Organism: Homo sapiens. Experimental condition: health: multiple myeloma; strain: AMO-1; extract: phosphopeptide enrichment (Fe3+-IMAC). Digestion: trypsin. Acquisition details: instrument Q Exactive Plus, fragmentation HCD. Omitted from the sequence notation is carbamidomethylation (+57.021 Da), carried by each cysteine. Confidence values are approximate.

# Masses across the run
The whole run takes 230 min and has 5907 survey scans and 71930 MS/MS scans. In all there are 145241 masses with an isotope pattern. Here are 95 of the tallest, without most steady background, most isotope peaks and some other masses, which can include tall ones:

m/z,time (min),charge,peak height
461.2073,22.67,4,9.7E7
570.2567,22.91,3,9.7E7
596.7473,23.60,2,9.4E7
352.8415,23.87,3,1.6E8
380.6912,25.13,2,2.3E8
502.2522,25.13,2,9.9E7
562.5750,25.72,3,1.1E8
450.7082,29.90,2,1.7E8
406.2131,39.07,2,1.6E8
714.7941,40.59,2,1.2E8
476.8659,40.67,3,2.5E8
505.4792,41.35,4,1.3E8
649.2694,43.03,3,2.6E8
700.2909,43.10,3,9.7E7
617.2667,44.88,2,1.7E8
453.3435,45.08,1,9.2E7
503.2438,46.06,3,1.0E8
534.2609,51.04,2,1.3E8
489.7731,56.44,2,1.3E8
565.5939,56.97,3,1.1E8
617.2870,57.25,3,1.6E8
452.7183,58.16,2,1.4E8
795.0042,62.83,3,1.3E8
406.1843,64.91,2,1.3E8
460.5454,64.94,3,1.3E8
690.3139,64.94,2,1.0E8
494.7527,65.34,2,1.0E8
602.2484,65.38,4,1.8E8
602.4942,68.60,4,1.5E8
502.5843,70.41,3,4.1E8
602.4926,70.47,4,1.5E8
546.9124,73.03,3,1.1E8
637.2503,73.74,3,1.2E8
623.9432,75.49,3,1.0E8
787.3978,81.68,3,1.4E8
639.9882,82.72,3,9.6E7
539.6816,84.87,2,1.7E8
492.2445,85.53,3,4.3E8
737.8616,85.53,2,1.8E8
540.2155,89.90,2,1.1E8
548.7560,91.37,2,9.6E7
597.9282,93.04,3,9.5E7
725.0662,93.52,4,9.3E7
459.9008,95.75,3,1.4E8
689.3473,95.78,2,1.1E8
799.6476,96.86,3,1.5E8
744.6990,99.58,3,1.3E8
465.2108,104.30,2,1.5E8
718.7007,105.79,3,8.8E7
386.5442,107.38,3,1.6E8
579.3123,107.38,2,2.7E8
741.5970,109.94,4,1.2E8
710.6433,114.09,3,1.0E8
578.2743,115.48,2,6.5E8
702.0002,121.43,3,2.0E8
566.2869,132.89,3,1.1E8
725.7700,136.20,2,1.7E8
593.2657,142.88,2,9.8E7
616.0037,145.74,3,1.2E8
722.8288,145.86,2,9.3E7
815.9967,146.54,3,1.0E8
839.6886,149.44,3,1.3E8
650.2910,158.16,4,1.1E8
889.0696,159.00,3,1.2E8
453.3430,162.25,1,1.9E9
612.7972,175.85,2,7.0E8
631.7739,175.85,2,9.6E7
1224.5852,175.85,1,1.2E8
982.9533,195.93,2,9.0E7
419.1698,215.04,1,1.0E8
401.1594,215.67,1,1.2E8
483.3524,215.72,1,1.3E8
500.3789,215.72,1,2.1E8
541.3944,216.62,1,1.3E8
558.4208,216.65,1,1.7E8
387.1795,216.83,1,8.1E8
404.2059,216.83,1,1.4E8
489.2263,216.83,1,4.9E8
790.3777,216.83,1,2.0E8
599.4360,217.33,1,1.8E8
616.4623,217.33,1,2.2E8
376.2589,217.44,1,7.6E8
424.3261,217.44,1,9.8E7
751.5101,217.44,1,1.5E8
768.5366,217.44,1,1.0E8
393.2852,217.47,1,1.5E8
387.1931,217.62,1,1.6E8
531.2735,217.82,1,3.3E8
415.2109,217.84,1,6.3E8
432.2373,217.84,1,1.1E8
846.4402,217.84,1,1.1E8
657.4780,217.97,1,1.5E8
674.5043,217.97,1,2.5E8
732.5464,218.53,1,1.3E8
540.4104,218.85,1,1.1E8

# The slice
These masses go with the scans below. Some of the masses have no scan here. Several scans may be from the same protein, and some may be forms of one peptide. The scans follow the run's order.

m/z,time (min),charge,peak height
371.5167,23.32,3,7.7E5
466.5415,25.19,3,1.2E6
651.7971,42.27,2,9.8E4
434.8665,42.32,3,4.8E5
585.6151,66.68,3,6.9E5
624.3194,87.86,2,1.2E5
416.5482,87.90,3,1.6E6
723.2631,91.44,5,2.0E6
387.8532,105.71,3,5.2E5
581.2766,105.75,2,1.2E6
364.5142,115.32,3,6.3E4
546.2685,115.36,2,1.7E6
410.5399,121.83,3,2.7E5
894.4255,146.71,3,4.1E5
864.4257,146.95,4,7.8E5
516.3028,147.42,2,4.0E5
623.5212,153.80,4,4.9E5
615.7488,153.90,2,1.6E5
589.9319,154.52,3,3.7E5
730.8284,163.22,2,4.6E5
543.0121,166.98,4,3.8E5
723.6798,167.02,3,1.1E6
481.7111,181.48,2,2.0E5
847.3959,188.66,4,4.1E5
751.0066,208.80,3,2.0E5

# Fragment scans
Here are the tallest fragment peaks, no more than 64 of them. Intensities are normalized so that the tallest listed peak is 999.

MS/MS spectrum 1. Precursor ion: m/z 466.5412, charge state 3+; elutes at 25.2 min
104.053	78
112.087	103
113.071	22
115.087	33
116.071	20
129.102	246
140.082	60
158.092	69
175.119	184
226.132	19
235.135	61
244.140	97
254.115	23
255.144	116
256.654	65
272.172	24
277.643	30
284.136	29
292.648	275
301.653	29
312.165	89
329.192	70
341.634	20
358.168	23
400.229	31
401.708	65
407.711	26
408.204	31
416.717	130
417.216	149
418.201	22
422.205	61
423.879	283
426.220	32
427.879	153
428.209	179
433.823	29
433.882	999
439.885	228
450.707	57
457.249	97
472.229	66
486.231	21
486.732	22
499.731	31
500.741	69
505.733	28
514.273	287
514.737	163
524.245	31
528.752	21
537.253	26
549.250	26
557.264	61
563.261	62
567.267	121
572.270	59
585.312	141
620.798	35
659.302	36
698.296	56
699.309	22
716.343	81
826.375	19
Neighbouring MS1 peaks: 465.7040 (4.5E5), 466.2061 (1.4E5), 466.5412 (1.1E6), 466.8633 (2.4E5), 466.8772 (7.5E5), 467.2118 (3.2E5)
ID: RSS[Phospho]RDMAGGAGPR - good, 90%; else RS[Phospho]SRDMAGGAGPR - speculative, 10%
Protein: Kinesin light chain 2 (KLC2, Q9H0B6)
Assignments, assuming the first:
imm M 104.053
imm R-NH3 112.087
y1-NH3 158.092
y1 175.119
b2-H2O 226.132
b4-H3PO4(2+) 235.135
b2 244.140
y2-NH3 255.144
y2 272.172
b5-H3PO4(2+) 292.648
y3-NH3 312.165
y3 329.192
b5(2+) 341.634
b6-H3PO4(2+) 358.168
y4 400.229
b8-H3PO4(2+) 422.205
precursor-H3PO4(3+) 433.882
b9-H3PO4(2+) 450.707
y5 457.249
b10-H3PO4(2+) 486.231
b10-H3PO4(2+) M+1 486.732
y6 514.273
b11-H3PO4(2+) 514.737
y11-H3PO4(2+) 528.752
b12-H3PO4(2+) 563.261
y12-H3PO4(2+) 572.270
y7 585.312
precursor(2+) 699.309
y8 716.343

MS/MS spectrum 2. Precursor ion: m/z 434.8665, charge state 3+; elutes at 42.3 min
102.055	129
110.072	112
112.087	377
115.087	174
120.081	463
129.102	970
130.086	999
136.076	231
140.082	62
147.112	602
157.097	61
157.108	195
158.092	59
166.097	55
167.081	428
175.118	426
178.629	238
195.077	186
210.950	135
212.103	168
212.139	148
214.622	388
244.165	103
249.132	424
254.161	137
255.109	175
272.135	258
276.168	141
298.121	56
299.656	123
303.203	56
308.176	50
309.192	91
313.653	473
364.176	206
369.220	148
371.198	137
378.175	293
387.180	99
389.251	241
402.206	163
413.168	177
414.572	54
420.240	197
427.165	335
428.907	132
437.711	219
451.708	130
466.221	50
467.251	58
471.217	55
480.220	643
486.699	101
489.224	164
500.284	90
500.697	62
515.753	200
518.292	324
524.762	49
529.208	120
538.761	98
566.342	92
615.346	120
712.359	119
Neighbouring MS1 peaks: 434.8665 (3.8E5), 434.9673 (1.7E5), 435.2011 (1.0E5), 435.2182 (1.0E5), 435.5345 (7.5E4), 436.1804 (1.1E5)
ID: RRDS[Phospho]EEFGVK - firm, 99%
Protein: Tight junction protein ZO-3 (TJP3, O95049)
Assignments:
imm E 102.055
imm R-NH3 112.087
imm F 120.081
y1-H2O 129.102
y1-NH3 130.086
y1 147.112
internal-GV 157.097
b2(2+) 157.108
b3(2+) 214.622
b4-H3PO4(2+) 249.132
internal-RD 272.135
b4(2+) 298.121
y3 303.203
b5-H3PO4(2+) 313.653
b6-H3PO4(2+) 378.175
precursor-H3PO4(3+) 402.206
b6(2+) 427.165
b7-H3PO4(2+) 451.708
b8-H3PO4(2+) 480.220
b7(2+) 500.697
b8(2+) 529.208

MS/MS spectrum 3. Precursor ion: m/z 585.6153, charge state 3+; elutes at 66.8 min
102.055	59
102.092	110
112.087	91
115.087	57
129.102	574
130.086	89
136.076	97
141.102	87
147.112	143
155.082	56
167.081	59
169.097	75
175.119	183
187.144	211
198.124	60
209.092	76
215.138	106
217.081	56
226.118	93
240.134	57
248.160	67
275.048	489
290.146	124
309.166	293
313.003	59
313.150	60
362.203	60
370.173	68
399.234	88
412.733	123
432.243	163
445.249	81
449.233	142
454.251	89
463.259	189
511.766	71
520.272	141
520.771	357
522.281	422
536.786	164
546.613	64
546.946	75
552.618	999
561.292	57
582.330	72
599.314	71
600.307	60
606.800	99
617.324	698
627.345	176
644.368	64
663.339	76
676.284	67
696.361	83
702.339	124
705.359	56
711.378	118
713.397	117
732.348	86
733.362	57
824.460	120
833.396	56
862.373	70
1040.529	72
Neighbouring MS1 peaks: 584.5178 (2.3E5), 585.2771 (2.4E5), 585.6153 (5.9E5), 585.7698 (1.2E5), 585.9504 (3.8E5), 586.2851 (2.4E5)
ID: LERLDS[Phospho]KTDPASNTK - firm, 99%
Protein: Nuclear receptor coactivator 2 (NCOA2, Q15596)
Assignments:
imm E 102.055
imm R-NH3 112.087
y1-H2O 129.102
y1-NH3 130.086
y1 147.112
a2 215.138
y2 248.160
y6(2+) 309.166
y3 362.203
internal-PASN 370.173
b3 399.234
b7-H3PO4(2+) 412.733
y4 449.233
b8-H3PO4(2+) 463.259
y5 520.272
b9-H3PO4(2+) 520.771
y6-H2O 599.314
y6 617.324
b5 627.345
b6-H3PO4 696.361
b13-H3PO4(2+) 705.359
y7 732.348
b7-H3PO4 824.460
y8 833.396
b9-H3PO4 1040.529

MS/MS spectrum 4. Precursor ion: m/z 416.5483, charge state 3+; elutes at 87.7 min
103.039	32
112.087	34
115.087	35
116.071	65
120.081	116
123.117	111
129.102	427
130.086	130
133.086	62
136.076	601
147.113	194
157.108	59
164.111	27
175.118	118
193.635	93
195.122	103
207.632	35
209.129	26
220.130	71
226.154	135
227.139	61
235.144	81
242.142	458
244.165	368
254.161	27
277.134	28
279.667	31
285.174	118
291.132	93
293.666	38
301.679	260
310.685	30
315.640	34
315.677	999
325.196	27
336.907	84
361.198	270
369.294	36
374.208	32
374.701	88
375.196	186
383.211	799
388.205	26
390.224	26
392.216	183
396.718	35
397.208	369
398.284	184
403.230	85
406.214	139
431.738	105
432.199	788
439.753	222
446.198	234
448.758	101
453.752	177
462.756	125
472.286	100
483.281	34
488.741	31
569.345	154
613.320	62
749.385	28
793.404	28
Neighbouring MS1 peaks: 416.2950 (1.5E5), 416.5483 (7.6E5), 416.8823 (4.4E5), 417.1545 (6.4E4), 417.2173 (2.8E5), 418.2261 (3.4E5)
ID: RRTS[Phospho]FYLPK - good, 90%; else RRT[Phospho]SFYLPK - speculative, 10%
Protein: Ras association domain-containing protein 1 (RASSF1, Q9NS23)
Assignments, assuming the first:
imm R-NH3 112.087
imm F 120.081
y1-H2O 129.102
y1-NH3 130.086
imm Y 136.076
y1 147.113
b2(2+) 157.108
b3(2+) 207.632
y2-H2O 226.154
y2-NH3 227.139
b4-H3PO4(2+) 242.142
y2 244.165
b4(2+) 291.132
b5-H3PO4(2+) 315.677
internal-YLP 374.208
b6-H3PO4(2+) 397.208
b6(2+) 446.198
b7-H3PO4(2+) 453.752
b4-H3PO4 483.281
b6-H3PO4 793.404

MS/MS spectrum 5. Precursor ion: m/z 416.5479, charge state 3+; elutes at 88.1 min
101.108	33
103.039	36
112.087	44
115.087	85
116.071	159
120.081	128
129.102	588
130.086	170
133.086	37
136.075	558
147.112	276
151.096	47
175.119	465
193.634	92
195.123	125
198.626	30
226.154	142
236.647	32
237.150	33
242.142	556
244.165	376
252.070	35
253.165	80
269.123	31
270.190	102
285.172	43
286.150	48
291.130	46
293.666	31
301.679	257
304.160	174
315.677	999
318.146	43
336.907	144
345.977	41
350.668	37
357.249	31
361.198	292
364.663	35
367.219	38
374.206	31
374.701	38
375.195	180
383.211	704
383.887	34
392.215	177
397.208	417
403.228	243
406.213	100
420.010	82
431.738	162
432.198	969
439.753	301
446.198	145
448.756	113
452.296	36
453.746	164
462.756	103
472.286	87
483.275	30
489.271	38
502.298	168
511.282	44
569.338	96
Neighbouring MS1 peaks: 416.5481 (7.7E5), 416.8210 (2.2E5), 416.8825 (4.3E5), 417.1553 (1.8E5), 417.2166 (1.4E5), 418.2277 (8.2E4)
Same precursor as scan 4 and at about the same time. Shared peaks include scan 4's b4(2+), b6(2+), y1 and y2.
ID: RRTS[Phospho]FYLPK - tentative, 60%; else RRT[Phospho]SFYLPK - tentative, 40%
Protein: Ras association domain-containing protein 1 (RASSF1, Q9NS23)
Assignments, assuming the first:
imm K 101.108
imm R-NH3 112.087
imm F 120.081
y1-H2O 129.102
y1-NH3 130.086
imm Y 136.075
y1 147.112
b3-H2O(2+) 198.626
y2-H2O 226.154
b4-H3PO4(2+) 242.142
y2 244.165
b4(2+) 291.130
b5-H3PO4(2+) 315.677
y3 357.249
b5(2+) 364.663
internal-YLP 374.206
precursor-H3PO4(3+) 383.887
b6-H3PO4(2+) 397.208
b6(2+) 446.198
b7-H3PO4(2+) 453.746
b4-H3PO4 483.275
y4-H2O 502.298

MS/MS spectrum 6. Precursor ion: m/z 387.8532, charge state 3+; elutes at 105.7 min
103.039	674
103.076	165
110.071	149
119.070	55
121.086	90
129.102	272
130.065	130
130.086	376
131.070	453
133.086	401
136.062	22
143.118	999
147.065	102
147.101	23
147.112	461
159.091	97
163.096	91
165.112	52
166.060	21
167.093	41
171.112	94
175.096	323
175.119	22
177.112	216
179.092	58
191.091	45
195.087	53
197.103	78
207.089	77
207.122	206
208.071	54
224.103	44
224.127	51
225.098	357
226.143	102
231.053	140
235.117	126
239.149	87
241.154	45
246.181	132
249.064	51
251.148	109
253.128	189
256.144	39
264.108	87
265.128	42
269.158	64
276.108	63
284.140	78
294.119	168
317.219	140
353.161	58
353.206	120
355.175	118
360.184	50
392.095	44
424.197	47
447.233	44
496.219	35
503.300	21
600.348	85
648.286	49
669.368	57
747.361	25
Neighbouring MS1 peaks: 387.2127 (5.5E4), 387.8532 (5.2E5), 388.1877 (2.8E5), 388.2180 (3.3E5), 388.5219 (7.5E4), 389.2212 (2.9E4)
ID: GLSHS[Phospho]PWAVK - good, 85%; else GLS[Phospho]HSPWAVK - speculative, 10%
Protein: Lymphokine-activated killer T-cell-originated protein kinase (PBK, Q96KB5)
Assignments, assuming the first:
imm H 110.071
y1-H2O 129.102
y1-NH3 130.086
a2 143.118
y1 147.112
imm W 159.091
b2 171.112
y2 246.181
y3 317.219
internal-PWA 355.175
internal-SHS[Phospho] 392.095
y8-H3PO4(2+) 447.233
y8(2+) 496.219
y4 503.300
y5 600.348
y6-H3PO4 669.368
b7-H3PO4 747.361

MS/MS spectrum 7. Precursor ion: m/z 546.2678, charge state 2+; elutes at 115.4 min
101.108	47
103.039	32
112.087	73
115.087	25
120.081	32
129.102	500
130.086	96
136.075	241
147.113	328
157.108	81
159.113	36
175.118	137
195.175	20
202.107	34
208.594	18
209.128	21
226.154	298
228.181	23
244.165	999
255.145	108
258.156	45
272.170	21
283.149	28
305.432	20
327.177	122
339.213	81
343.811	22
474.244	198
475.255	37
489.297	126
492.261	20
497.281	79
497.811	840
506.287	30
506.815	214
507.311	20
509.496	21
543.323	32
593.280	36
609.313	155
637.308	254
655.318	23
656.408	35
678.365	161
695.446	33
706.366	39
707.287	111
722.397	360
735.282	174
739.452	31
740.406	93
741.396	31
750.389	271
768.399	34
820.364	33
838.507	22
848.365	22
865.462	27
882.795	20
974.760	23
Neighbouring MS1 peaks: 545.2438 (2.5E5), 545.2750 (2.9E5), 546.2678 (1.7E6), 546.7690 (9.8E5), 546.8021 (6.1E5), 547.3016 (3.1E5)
ID: RTS[Phospho]FYLPK - firm, 98%
Protein: Ras association domain-containing protein 1 (RASSF1, Q9NS23)
Assignments:
imm K 101.108
imm R-NH3 112.087
imm F 120.081
y1-H2O 129.102
y1-NH3 130.086
imm Y 136.075
y1 147.113
y2-H2O 226.154
y2 244.165
b2 258.156
b3-H3PO4 327.177
b4-H3PO4 474.244
precursor-H3PO4(2+) 497.281
b5-H3PO4 637.308
a5 707.287
b5 735.282
b6-H3PO4 750.389
b6 848.365

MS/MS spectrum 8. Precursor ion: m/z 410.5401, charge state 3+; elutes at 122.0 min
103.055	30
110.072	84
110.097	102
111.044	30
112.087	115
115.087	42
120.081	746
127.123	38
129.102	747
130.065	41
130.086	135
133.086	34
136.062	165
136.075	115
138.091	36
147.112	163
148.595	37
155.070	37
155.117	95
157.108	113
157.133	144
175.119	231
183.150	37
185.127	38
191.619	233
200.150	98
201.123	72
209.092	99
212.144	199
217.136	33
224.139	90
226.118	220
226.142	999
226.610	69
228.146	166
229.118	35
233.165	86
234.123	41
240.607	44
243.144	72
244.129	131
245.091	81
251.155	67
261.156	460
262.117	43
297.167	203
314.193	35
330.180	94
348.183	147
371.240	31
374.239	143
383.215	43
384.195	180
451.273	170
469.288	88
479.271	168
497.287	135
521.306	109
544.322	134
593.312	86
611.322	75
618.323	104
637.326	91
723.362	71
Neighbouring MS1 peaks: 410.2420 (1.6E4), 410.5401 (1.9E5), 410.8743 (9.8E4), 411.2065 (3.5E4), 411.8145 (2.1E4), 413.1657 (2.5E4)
ID: RAS[Phospho]SLNFLNK - fair, 70%; else RASS[Phospho]LNFLNK - speculative, 25%
Protein: Kinesin light chain 2 (KLC2, Q9H0B6)
Assignments, assuming the first:
imm R-NH3 112.087
imm F 120.081
y1-H2O 129.102
y1-NH3 130.086
y1 147.112
a2 200.150
b2 228.146
y2-H2O 243.144
y2-NH3 244.129
y2 261.156
b3-H3PO4 297.167
y3 374.239
b4-H3PO4 384.195
b5-H3PO4 497.287
y4 521.306
b6-H3PO4 611.322
y5-NH3 618.323

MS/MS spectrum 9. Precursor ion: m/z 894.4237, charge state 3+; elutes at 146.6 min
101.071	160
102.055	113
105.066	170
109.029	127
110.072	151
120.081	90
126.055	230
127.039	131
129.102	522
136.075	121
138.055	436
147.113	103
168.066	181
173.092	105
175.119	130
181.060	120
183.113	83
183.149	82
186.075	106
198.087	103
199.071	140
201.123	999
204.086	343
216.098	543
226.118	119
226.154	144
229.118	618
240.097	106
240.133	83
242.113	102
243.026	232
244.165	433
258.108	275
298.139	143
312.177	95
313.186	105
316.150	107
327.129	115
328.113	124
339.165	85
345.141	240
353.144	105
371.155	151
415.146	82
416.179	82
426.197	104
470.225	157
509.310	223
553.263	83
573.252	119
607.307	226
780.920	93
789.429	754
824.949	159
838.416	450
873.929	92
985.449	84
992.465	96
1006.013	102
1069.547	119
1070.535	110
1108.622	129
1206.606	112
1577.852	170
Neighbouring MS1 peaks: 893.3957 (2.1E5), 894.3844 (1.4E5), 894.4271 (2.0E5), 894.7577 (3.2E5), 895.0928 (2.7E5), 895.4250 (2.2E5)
ID: DLSQESSSTAPGSEVTIKQEPVS[Phospho]PK - firm, 99%
Protein: Nuclear receptor coactivator 2 (NCOA2, Q15596)
Assignments:
imm Q 101.071
imm E 102.055
y1-H2O 129.102
y1 147.113
internal-TA 173.092
internal-SQ-H2O 198.087
a2 201.123
internal-SQ 216.098
internal-APG 226.118
y2-H2O 226.154
b2 229.118
internal-QE-H2O 240.097
internal-PGS 242.113
y2 244.165
internal-QE 258.108
b3-H2O 298.139
y3-H3PO4 313.186
b3 316.150
internal-SQE-H2O 327.129
internal-SQE 345.141
internal-PGSE 371.155
b4-H2O 426.197
internal-PGSEV 470.225
y5-H3PO4 509.310
b5 573.252
y15-H3PO4(2+) 789.429
y16-H3PO4(2+) 824.949
y15(2+) 838.416
y16(2+) 873.929
y20-H3PO4(2+) 1006.013
y21-H3PO4(2+) 1070.535
y10-H3PO4 1108.622
y10 1206.606
y15-H3PO4 1577.852

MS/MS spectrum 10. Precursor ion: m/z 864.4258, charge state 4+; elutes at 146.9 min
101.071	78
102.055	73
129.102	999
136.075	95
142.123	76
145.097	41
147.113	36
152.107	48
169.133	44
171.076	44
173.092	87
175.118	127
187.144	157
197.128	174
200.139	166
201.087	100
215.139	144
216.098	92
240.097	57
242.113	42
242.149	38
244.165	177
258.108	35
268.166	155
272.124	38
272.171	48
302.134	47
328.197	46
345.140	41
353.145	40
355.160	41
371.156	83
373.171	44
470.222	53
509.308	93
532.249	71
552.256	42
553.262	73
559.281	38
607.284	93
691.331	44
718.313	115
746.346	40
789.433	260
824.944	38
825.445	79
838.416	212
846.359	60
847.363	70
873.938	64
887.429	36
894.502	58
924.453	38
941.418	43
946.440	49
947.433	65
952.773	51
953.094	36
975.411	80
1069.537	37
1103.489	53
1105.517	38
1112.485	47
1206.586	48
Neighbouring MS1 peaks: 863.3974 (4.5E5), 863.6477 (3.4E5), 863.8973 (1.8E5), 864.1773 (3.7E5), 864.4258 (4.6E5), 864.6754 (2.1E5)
ID: LTAEATGKDLSQESSSTAPGSEVTIKQEPVS[Phospho]PK isolated at M+2 - good, 90%
Protein: Nuclear receptor coactivator 2 (NCOA2, Q15596)
Assignments:
imm Q 101.071
imm E 102.055
y1-H2O 129.102
y1 147.113
a2 187.144
b2-H2O 197.128
b2 215.139
internal-PGS 242.113
y2 244.165
b3-H2O 268.166
internal-AEA 272.124
internal-TAE 302.134
internal-SQE 345.140
internal-QEP 355.160
internal-PGSE 371.156
internal-TAEA 373.171
internal-PGSEV 470.222
y5-H3PO4 509.308
y15(3+) 559.281
y5 607.284
y6-H2O 718.313
y15-H3PO4(2+) 789.433
y16-H3PO4(2+) 824.944
y16-H3PO4(2+) M+1 825.445
y15(2+) 838.416
y7-NH3 847.363
y16(2+) 873.938
y8-H3PO4 894.502
y17(2+) 924.453

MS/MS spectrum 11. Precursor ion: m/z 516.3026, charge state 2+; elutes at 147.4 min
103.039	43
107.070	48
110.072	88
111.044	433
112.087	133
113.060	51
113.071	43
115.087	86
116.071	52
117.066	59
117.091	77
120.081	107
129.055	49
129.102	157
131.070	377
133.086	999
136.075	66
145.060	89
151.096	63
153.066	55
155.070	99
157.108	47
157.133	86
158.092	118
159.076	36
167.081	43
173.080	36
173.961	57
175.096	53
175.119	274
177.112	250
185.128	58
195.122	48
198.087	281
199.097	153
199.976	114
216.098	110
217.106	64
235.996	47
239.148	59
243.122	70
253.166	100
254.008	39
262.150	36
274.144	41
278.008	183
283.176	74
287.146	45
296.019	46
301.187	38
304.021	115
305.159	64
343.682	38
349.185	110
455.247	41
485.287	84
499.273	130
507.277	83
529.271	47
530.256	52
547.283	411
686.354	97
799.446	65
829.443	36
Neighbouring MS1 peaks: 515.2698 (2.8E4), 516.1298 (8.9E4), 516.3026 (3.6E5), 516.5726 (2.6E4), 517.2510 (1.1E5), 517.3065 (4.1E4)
ID: KKANQLSSR - speculative, 30%; else another sequence or form - fair, 70%
Protein: Golgin subfamily A member 8T (GOLGA8T, H3BQL2) (or a close relative), if the peptide is right
Assignments:
imm R-NH3 112.087
y1-H2O 157.108
y1-NH3 158.092
y1 175.119
y2 262.150
y6-H2O(2+) 343.682
y3 349.185
y6-H2O 686.354

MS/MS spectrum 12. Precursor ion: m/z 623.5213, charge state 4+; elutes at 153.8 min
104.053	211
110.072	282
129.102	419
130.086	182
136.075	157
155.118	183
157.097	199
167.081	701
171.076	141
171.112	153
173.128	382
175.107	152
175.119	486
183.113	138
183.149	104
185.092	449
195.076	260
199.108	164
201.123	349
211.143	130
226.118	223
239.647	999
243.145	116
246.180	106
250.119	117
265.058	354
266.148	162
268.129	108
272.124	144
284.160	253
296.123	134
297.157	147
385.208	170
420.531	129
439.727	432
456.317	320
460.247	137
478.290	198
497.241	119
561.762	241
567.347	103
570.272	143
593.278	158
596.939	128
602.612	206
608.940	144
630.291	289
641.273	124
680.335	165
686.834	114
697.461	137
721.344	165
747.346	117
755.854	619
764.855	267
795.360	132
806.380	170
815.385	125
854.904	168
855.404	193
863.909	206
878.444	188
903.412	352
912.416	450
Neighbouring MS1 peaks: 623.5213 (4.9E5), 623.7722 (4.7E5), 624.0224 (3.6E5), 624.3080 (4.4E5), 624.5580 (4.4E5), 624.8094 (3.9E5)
ID: LSTTPS[Phospho]PTSS[Phospho]LHEDGVEDFRR - tentative, 40%; else LSTT[Phospho]PSPTSS[Phospho]LHEDGVEDFRR - speculative, 25%; else LST[Phospho]TPSPTSS[Phospho]LHEDGVEDFRR - speculative, 15%; else LS[Phospho]TTPSPTSS[Phospho]LHEDGVEDFRR - speculative, 5%; else another sequence or form - speculative, 15%
Protein: TOX high mobility group box family member 4 (TOX4, O94842)
Assignments, assuming the first:
imm H 110.072
a2 173.128
y1 175.119
b2-H2O 183.113
b2 201.123
y3(2+) 239.647
internal-DGV 272.124
b3-H2O 284.160
b4-H2O 385.208
y10(3+) 420.531
y7(2+) 439.727
y3 478.290
y8(2+) 497.241
y9(2+) 561.762
y15(3+) 608.940
y10(2+) 630.291
y11(2+) 686.834
y12-H3PO4(2+) 721.344
y13-H3PO4(2+) 764.855
y14-H3PO4(2+) 815.385
y15-H3PO4(2+) 863.909
y7 878.444

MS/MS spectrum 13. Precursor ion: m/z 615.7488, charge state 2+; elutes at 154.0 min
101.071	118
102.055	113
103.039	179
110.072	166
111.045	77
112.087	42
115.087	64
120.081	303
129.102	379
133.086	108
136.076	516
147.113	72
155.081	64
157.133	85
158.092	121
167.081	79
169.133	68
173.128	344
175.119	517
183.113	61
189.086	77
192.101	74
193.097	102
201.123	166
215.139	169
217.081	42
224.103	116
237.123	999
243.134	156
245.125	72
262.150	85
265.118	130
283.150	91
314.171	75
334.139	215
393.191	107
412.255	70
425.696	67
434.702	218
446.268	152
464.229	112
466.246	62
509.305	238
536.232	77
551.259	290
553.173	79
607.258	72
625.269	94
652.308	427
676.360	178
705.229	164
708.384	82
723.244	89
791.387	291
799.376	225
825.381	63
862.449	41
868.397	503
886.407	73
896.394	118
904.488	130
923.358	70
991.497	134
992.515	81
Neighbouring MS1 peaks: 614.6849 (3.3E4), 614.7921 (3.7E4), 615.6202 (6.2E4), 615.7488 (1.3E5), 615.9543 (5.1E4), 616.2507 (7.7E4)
ID: TYS[Phospho]FTSAMSR - firm, 99%
Protein: Ral GTPase-activating protein subunit alpha-2 (RALGAPA2, Q2PPJ7)
Assignments:
imm R-NH3 112.087
imm F 120.081
imm Y 136.076
y1-NH3 158.092
y1 175.119
internal-TS 189.086
a2 237.123
y2-NH3 245.125
y2 262.150
b2 265.118
b3-H3PO4 334.139
y3 393.191
y8-H3PO4(2+) 434.702
y4 464.229
y5 551.259
y6 652.308
y7 799.376
y8-H3PO4 868.397

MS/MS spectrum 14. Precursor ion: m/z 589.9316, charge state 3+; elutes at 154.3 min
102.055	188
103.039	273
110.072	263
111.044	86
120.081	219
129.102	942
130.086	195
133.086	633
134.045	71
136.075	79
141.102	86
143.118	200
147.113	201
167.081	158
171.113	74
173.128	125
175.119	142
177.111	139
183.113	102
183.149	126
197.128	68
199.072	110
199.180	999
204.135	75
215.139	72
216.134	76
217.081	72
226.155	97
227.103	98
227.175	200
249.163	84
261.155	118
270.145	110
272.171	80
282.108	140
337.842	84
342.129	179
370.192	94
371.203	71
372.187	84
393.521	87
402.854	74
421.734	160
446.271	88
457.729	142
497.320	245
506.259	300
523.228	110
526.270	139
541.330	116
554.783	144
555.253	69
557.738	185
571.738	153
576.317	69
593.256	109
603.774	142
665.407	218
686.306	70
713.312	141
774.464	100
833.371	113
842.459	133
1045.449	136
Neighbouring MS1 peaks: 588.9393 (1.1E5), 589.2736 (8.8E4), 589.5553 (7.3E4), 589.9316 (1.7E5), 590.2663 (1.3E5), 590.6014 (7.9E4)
ID: LIESLS[Phospho]PDFCHQNK - firm, 98%
Protein: WD repeat and coiled-coil-containing protein (WDCP, Q9H6R7)
Assignments:
imm E 102.055
imm H 110.072
imm F 120.081
y1-H2O 129.102
y1-NH3 130.086
y1 147.113
a2 199.180
b2 227.175
y2 261.155
y3-H2O 371.203
y3-NH3 372.187
y8(2+) 523.228
y4 526.270
y9-H3PO4(2+) 557.738
y5 686.306
y6 833.371
y8 1045.449

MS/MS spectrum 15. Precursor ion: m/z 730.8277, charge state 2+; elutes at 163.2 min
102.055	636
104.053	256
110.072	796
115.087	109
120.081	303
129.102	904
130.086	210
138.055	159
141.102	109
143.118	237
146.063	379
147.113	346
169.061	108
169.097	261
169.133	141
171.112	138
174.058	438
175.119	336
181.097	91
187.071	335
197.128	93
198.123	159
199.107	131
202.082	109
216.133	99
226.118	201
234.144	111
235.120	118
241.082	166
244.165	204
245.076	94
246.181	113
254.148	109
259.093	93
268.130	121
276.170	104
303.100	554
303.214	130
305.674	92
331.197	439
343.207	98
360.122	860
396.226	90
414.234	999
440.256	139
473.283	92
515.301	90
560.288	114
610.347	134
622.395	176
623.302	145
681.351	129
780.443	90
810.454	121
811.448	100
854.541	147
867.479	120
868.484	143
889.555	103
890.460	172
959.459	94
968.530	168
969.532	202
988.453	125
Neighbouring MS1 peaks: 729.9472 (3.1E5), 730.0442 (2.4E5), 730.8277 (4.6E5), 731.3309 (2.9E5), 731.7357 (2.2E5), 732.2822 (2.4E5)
ID: [Acetyl]-MEGISNFKT[Phospho]PSK - firm, 98%
Protein: Lymphokine-activated killer T-cell-originated protein kinase (PBK, Q96KB5)
Assignments:
imm E 102.055
imm M 104.053
imm F 120.081
y1-H2O 129.102
y1-NH3 130.086
a1 146.063
y1 147.113
b1 174.058
y2-H2O 216.133
y2 234.144
b2 303.100
y3 331.197
b3 360.122
y4-H3PO4 414.234
y8 988.453

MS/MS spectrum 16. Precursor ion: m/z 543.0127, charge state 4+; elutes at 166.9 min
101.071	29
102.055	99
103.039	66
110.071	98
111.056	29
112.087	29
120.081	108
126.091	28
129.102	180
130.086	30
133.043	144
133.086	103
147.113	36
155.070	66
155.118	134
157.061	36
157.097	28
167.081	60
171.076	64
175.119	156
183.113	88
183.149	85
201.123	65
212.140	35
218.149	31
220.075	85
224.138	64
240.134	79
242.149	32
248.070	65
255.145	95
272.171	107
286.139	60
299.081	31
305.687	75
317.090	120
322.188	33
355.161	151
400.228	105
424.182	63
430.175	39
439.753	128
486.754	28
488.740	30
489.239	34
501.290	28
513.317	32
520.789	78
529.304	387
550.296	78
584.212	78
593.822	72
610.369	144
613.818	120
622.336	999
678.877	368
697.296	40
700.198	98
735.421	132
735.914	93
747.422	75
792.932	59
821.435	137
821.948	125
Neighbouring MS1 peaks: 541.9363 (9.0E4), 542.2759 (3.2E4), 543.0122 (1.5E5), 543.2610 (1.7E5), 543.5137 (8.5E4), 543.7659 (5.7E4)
ID: CSS[Phospho]LGDLLGEGPRHPLQPR - good, 85%; else CS[Phospho]SLGDLLGEGPRHPLQPR - speculative, 10%
Protein: Pleckstrin homology domain-containing family O member 2 (PLEKHO2, Q8TD55)
Assignments, assuming the first:
imm Q 101.071
imm E 102.055
imm H 110.071
imm R-NH3 112.087
a1 133.043
y1 175.119
a2 220.075
internal-LQ 242.149
b2 248.070
y2-NH3 255.145
y2 272.171
internal-LGD 286.139
y5(2+) 305.687
b3-H3PO4 317.090
y3 400.228
b4-H3PO4 430.175
y4 513.317
y9-NH3(2+) 520.789
y9(2+) 529.304
y10(2+) 593.822
y5 610.369
y11-NH3(2+) 613.818
y11(2+) 622.336
y12(2+) 678.877
b6 700.198
y13(2+) 735.421
y6 747.422
y14(2+) 792.932
y15(2+) 821.435

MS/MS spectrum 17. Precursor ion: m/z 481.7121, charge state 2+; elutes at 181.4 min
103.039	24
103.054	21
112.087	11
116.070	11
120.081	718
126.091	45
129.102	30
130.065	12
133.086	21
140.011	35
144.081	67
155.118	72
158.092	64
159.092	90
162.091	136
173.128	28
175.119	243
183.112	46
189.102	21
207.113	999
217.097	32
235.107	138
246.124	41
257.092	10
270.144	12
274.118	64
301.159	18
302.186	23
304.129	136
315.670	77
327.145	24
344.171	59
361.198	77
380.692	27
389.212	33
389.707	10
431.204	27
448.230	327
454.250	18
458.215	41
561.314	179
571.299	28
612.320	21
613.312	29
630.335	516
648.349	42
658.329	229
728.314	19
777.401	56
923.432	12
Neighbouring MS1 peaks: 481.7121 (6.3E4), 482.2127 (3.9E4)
ID: SFS[Phospho]LSWR - firm, 99%
Protein: Ral GTPase-activating protein subunit alpha-2 (RALGAPA2, Q2PPJ7)
Assignments:
imm R-NH3 112.087
imm F 120.081
y1-NH3 158.092
imm W 159.092
y1 175.119
a2 207.113
b2-H2O 217.097
b2 235.107
internal-SW-CO 246.124
internal-SW 274.118
b3-H3PO4 304.129
y5-H3PO4(2+) 315.670
y2-NH3 344.171
y2 361.198
y3-NH3 431.204
y3 448.230
y4 561.314
y5-H3PO4 630.335
y5 728.314
y6-H3PO4 777.401

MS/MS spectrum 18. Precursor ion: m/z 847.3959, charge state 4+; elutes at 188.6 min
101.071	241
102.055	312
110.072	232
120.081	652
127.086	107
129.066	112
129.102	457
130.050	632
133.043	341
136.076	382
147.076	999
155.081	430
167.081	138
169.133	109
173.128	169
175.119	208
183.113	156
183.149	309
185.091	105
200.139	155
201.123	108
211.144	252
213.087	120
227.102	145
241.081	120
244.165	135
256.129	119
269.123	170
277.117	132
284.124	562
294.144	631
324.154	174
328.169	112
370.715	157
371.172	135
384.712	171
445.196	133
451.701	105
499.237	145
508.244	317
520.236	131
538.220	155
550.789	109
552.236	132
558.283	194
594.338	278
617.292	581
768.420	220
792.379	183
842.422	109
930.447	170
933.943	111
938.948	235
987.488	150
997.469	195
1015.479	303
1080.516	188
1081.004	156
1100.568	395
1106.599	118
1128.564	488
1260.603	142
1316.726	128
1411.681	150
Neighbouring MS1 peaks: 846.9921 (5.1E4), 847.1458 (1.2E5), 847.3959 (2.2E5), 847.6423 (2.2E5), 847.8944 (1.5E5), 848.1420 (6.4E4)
ID: GACRLPLCSLPGEPGNGPDQQLQRS[Phospho]PPEFQ isolated at M+1 - good, 85%; else another sequence or form - speculative, 15%
Protein: Ataxin-7-like protein 3B (ATXN7L3B, Q96GX2)
Assignments:
a2 101.071
imm E 102.055
imm F 120.081
internal-PG-CO 127.086
b2 129.066
y1-NH3 130.050
imm C(cam) 133.043
y1 147.076
internal-PG 155.081
internal-SL-CO 173.128
internal-SL-H2O 183.113
internal-LP-CO 183.149
internal-PD-CO 185.091
internal-SL 201.123
internal-LP 211.144
internal-PD 213.087
internal-EP 227.102
internal-PGN 269.123
y2-NH3 277.117
internal-PGE 284.124
y2 294.144
internal-PPE 324.154
b6(2+) 328.169
internal-PLC 371.172
b7(2+) 384.712
b4 445.196
b9-H2O(2+) 499.237
b9(2+) 508.244
y4 520.236
b5 558.283
y5 617.292
b7 768.420
y7-H3PO4 842.422
y17-H3PO4(2+) 938.948
a9 987.488
b9-H2O 997.469
b9 1015.479
a10 1100.568
b10 1128.564
b13 1411.681

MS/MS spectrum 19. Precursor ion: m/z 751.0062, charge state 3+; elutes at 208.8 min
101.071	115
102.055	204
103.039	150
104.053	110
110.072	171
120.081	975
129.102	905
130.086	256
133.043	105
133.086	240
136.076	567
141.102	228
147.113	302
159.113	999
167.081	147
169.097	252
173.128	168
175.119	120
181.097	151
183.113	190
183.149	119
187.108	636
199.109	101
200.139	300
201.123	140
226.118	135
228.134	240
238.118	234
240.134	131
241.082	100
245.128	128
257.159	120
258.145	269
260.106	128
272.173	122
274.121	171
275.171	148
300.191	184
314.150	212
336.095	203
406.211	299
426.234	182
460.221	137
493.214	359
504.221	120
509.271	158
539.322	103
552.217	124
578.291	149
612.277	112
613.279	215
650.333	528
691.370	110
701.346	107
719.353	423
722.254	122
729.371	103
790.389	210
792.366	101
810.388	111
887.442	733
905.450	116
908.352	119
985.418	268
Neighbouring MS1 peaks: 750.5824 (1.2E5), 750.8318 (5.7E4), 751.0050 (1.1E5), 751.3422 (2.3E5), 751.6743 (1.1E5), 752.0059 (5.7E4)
ID: SVLCST[Phospho]PTINIPAS[Phospho]PFMQK - fair, 65%; else SVLCSTPT[Phospho]INIPAS[Phospho]PFMQK - speculative, 20%; else SVLCS[Phospho]TPTINIPAS[Phospho]PFMQK - speculative, 15%
Protein: Lymphokine-activated killer T-cell-originated protein kinase (PBK, Q96KB5)
Assignments, assuming the first:
imm Q 101.071
imm M 104.053
imm F 120.081
y1-H2O 129.102
y1-NH3 130.086
imm C(cam) 133.043
y1 147.113
a2 159.113
b2-H2O 169.097
internal-PT-H2O 181.097
b2 187.108
internal-PT 199.109
internal-IN-CO 200.139
internal-IN 228.134
internal-PF 245.128
y2-H2O 257.159
y2-NH3 258.145
internal-MQ 260.106
internal-LC 274.121
y2 275.171
b3 300.191
internal-PAS[Phospho] 336.095
y3 406.211
internal-PTIN 426.234
b4 460.221
y8(2+) 493.214
internal-PTINI 539.322
y5 650.333
y6-H3PO4 719.353
y7-H3PO4 790.389
y8-H3PO4 887.442
b8-H2O 908.352
y8 985.418

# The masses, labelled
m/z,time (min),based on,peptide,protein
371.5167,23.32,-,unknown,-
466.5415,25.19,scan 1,RSS[Phospho]RDMAGGAGPR (site uncertain),KLC2
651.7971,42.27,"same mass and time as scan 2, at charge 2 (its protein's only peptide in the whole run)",RRDS[Phospho]EEFGVK,TJP3 (rests on one peptide)
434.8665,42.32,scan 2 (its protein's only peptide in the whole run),RRDS[Phospho]EEFGVK,TJP3 (rests on one peptide)
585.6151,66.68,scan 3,LERLDS[Phospho]KTDPASNTK,NCOA2
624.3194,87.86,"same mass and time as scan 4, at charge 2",RRTS[Phospho]FYLPK (site uncertain),RASSF1
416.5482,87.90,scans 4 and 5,RRTS[Phospho]FYLPK (site uncertain),RASSF1
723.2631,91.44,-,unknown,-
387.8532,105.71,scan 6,GLSHS[Phospho]PWAVK (site uncertain),PBK
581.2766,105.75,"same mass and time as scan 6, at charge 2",GLSHS[Phospho]PWAVK (site uncertain),PBK
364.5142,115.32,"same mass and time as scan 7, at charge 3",RTS[Phospho]FYLPK,RASSF1
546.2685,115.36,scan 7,RTS[Phospho]FYLPK,RASSF1
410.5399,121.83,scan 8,RAS[Phospho]SLNFLNK (site uncertain),KLC2
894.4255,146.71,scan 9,DLSQESSSTAPGSEVTIKQEPVS[Phospho]PK,NCOA2
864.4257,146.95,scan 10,LTAEATGKDLSQESSSTAPGSEVTIKQEPVS[Phospho]PK isolated at M+2,NCOA2
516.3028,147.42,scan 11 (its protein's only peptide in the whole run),KKANQLSSR (only a guess),"GOLGA8T (or a close relative), if the peptide is right (rests on one peptide)"
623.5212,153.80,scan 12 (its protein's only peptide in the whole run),LSTTPS[Phospho]PTSS[Phospho]LHEDGVEDFRR (site uncertain),TOX4 (rests on one peptide)
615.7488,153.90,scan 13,TYS[Phospho]FTSAMSR,RALGAPA2
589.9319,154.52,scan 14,LIESLS[Phospho]PDFCHQNK,WDCP
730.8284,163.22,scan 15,[Acetyl]-MEGISNFKT[Phospho]PSK,PBK
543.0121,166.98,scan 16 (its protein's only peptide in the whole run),CSS[Phospho]LGDLLGEGPRHPLQPR (site uncertain),PLEKHO2 (rests on one peptide)
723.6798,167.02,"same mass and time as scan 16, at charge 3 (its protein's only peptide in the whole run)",CSS[Phospho]LGDLLGEGPRHPLQPR (site uncertain),PLEKHO2 (rests on one peptide)
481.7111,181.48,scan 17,SFS[Phospho]LSWR,RALGAPA2
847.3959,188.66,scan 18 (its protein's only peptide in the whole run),GACRLPLCSLPGEPGNGPDQQLQRS[Phospho]PPEFQ isolated at M+1,ATXN7L3B (rests on one peptide)
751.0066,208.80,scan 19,SVLCST[Phospho]PTINIPAS[Phospho]PFMQK (site uncertain),PBK

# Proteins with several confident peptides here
- Scans 1 and 8: 2 peptides of Kinesin light chain 2 (KLC2, Q9H0B6). These scans cover residues 506-518 and 579-588 of its 622 residues.
- Scans 3, 9 and 10: 3 peptides of Nuclear receptor coactivator 2 (NCOA2, Q15596). These scans cover residues 706-738 and 766-780 of its 1464 residues.
- Scans 4, 5 and 7: 2 peptides of Ras association domain-containing protein 1 (RASSF1, Q9NS23). These scans cover residues 204-212 of its 344 residues.
- Scans 6, 15 and 19: 3 peptides of Lymphokine-activated killer T-cell-originated protein kinase (PBK, Q96KB5). These scans cover residues 1-12, 19-37 and 55-64 of its 322 residues.
- Scans 13 and 17: 2 peptides of Ral GTPase-activating protein subunit alpha-2 (RALGAPA2, Q2PPJ7). These scans cover residues 484-493 and 694-700 of its 1873 residues.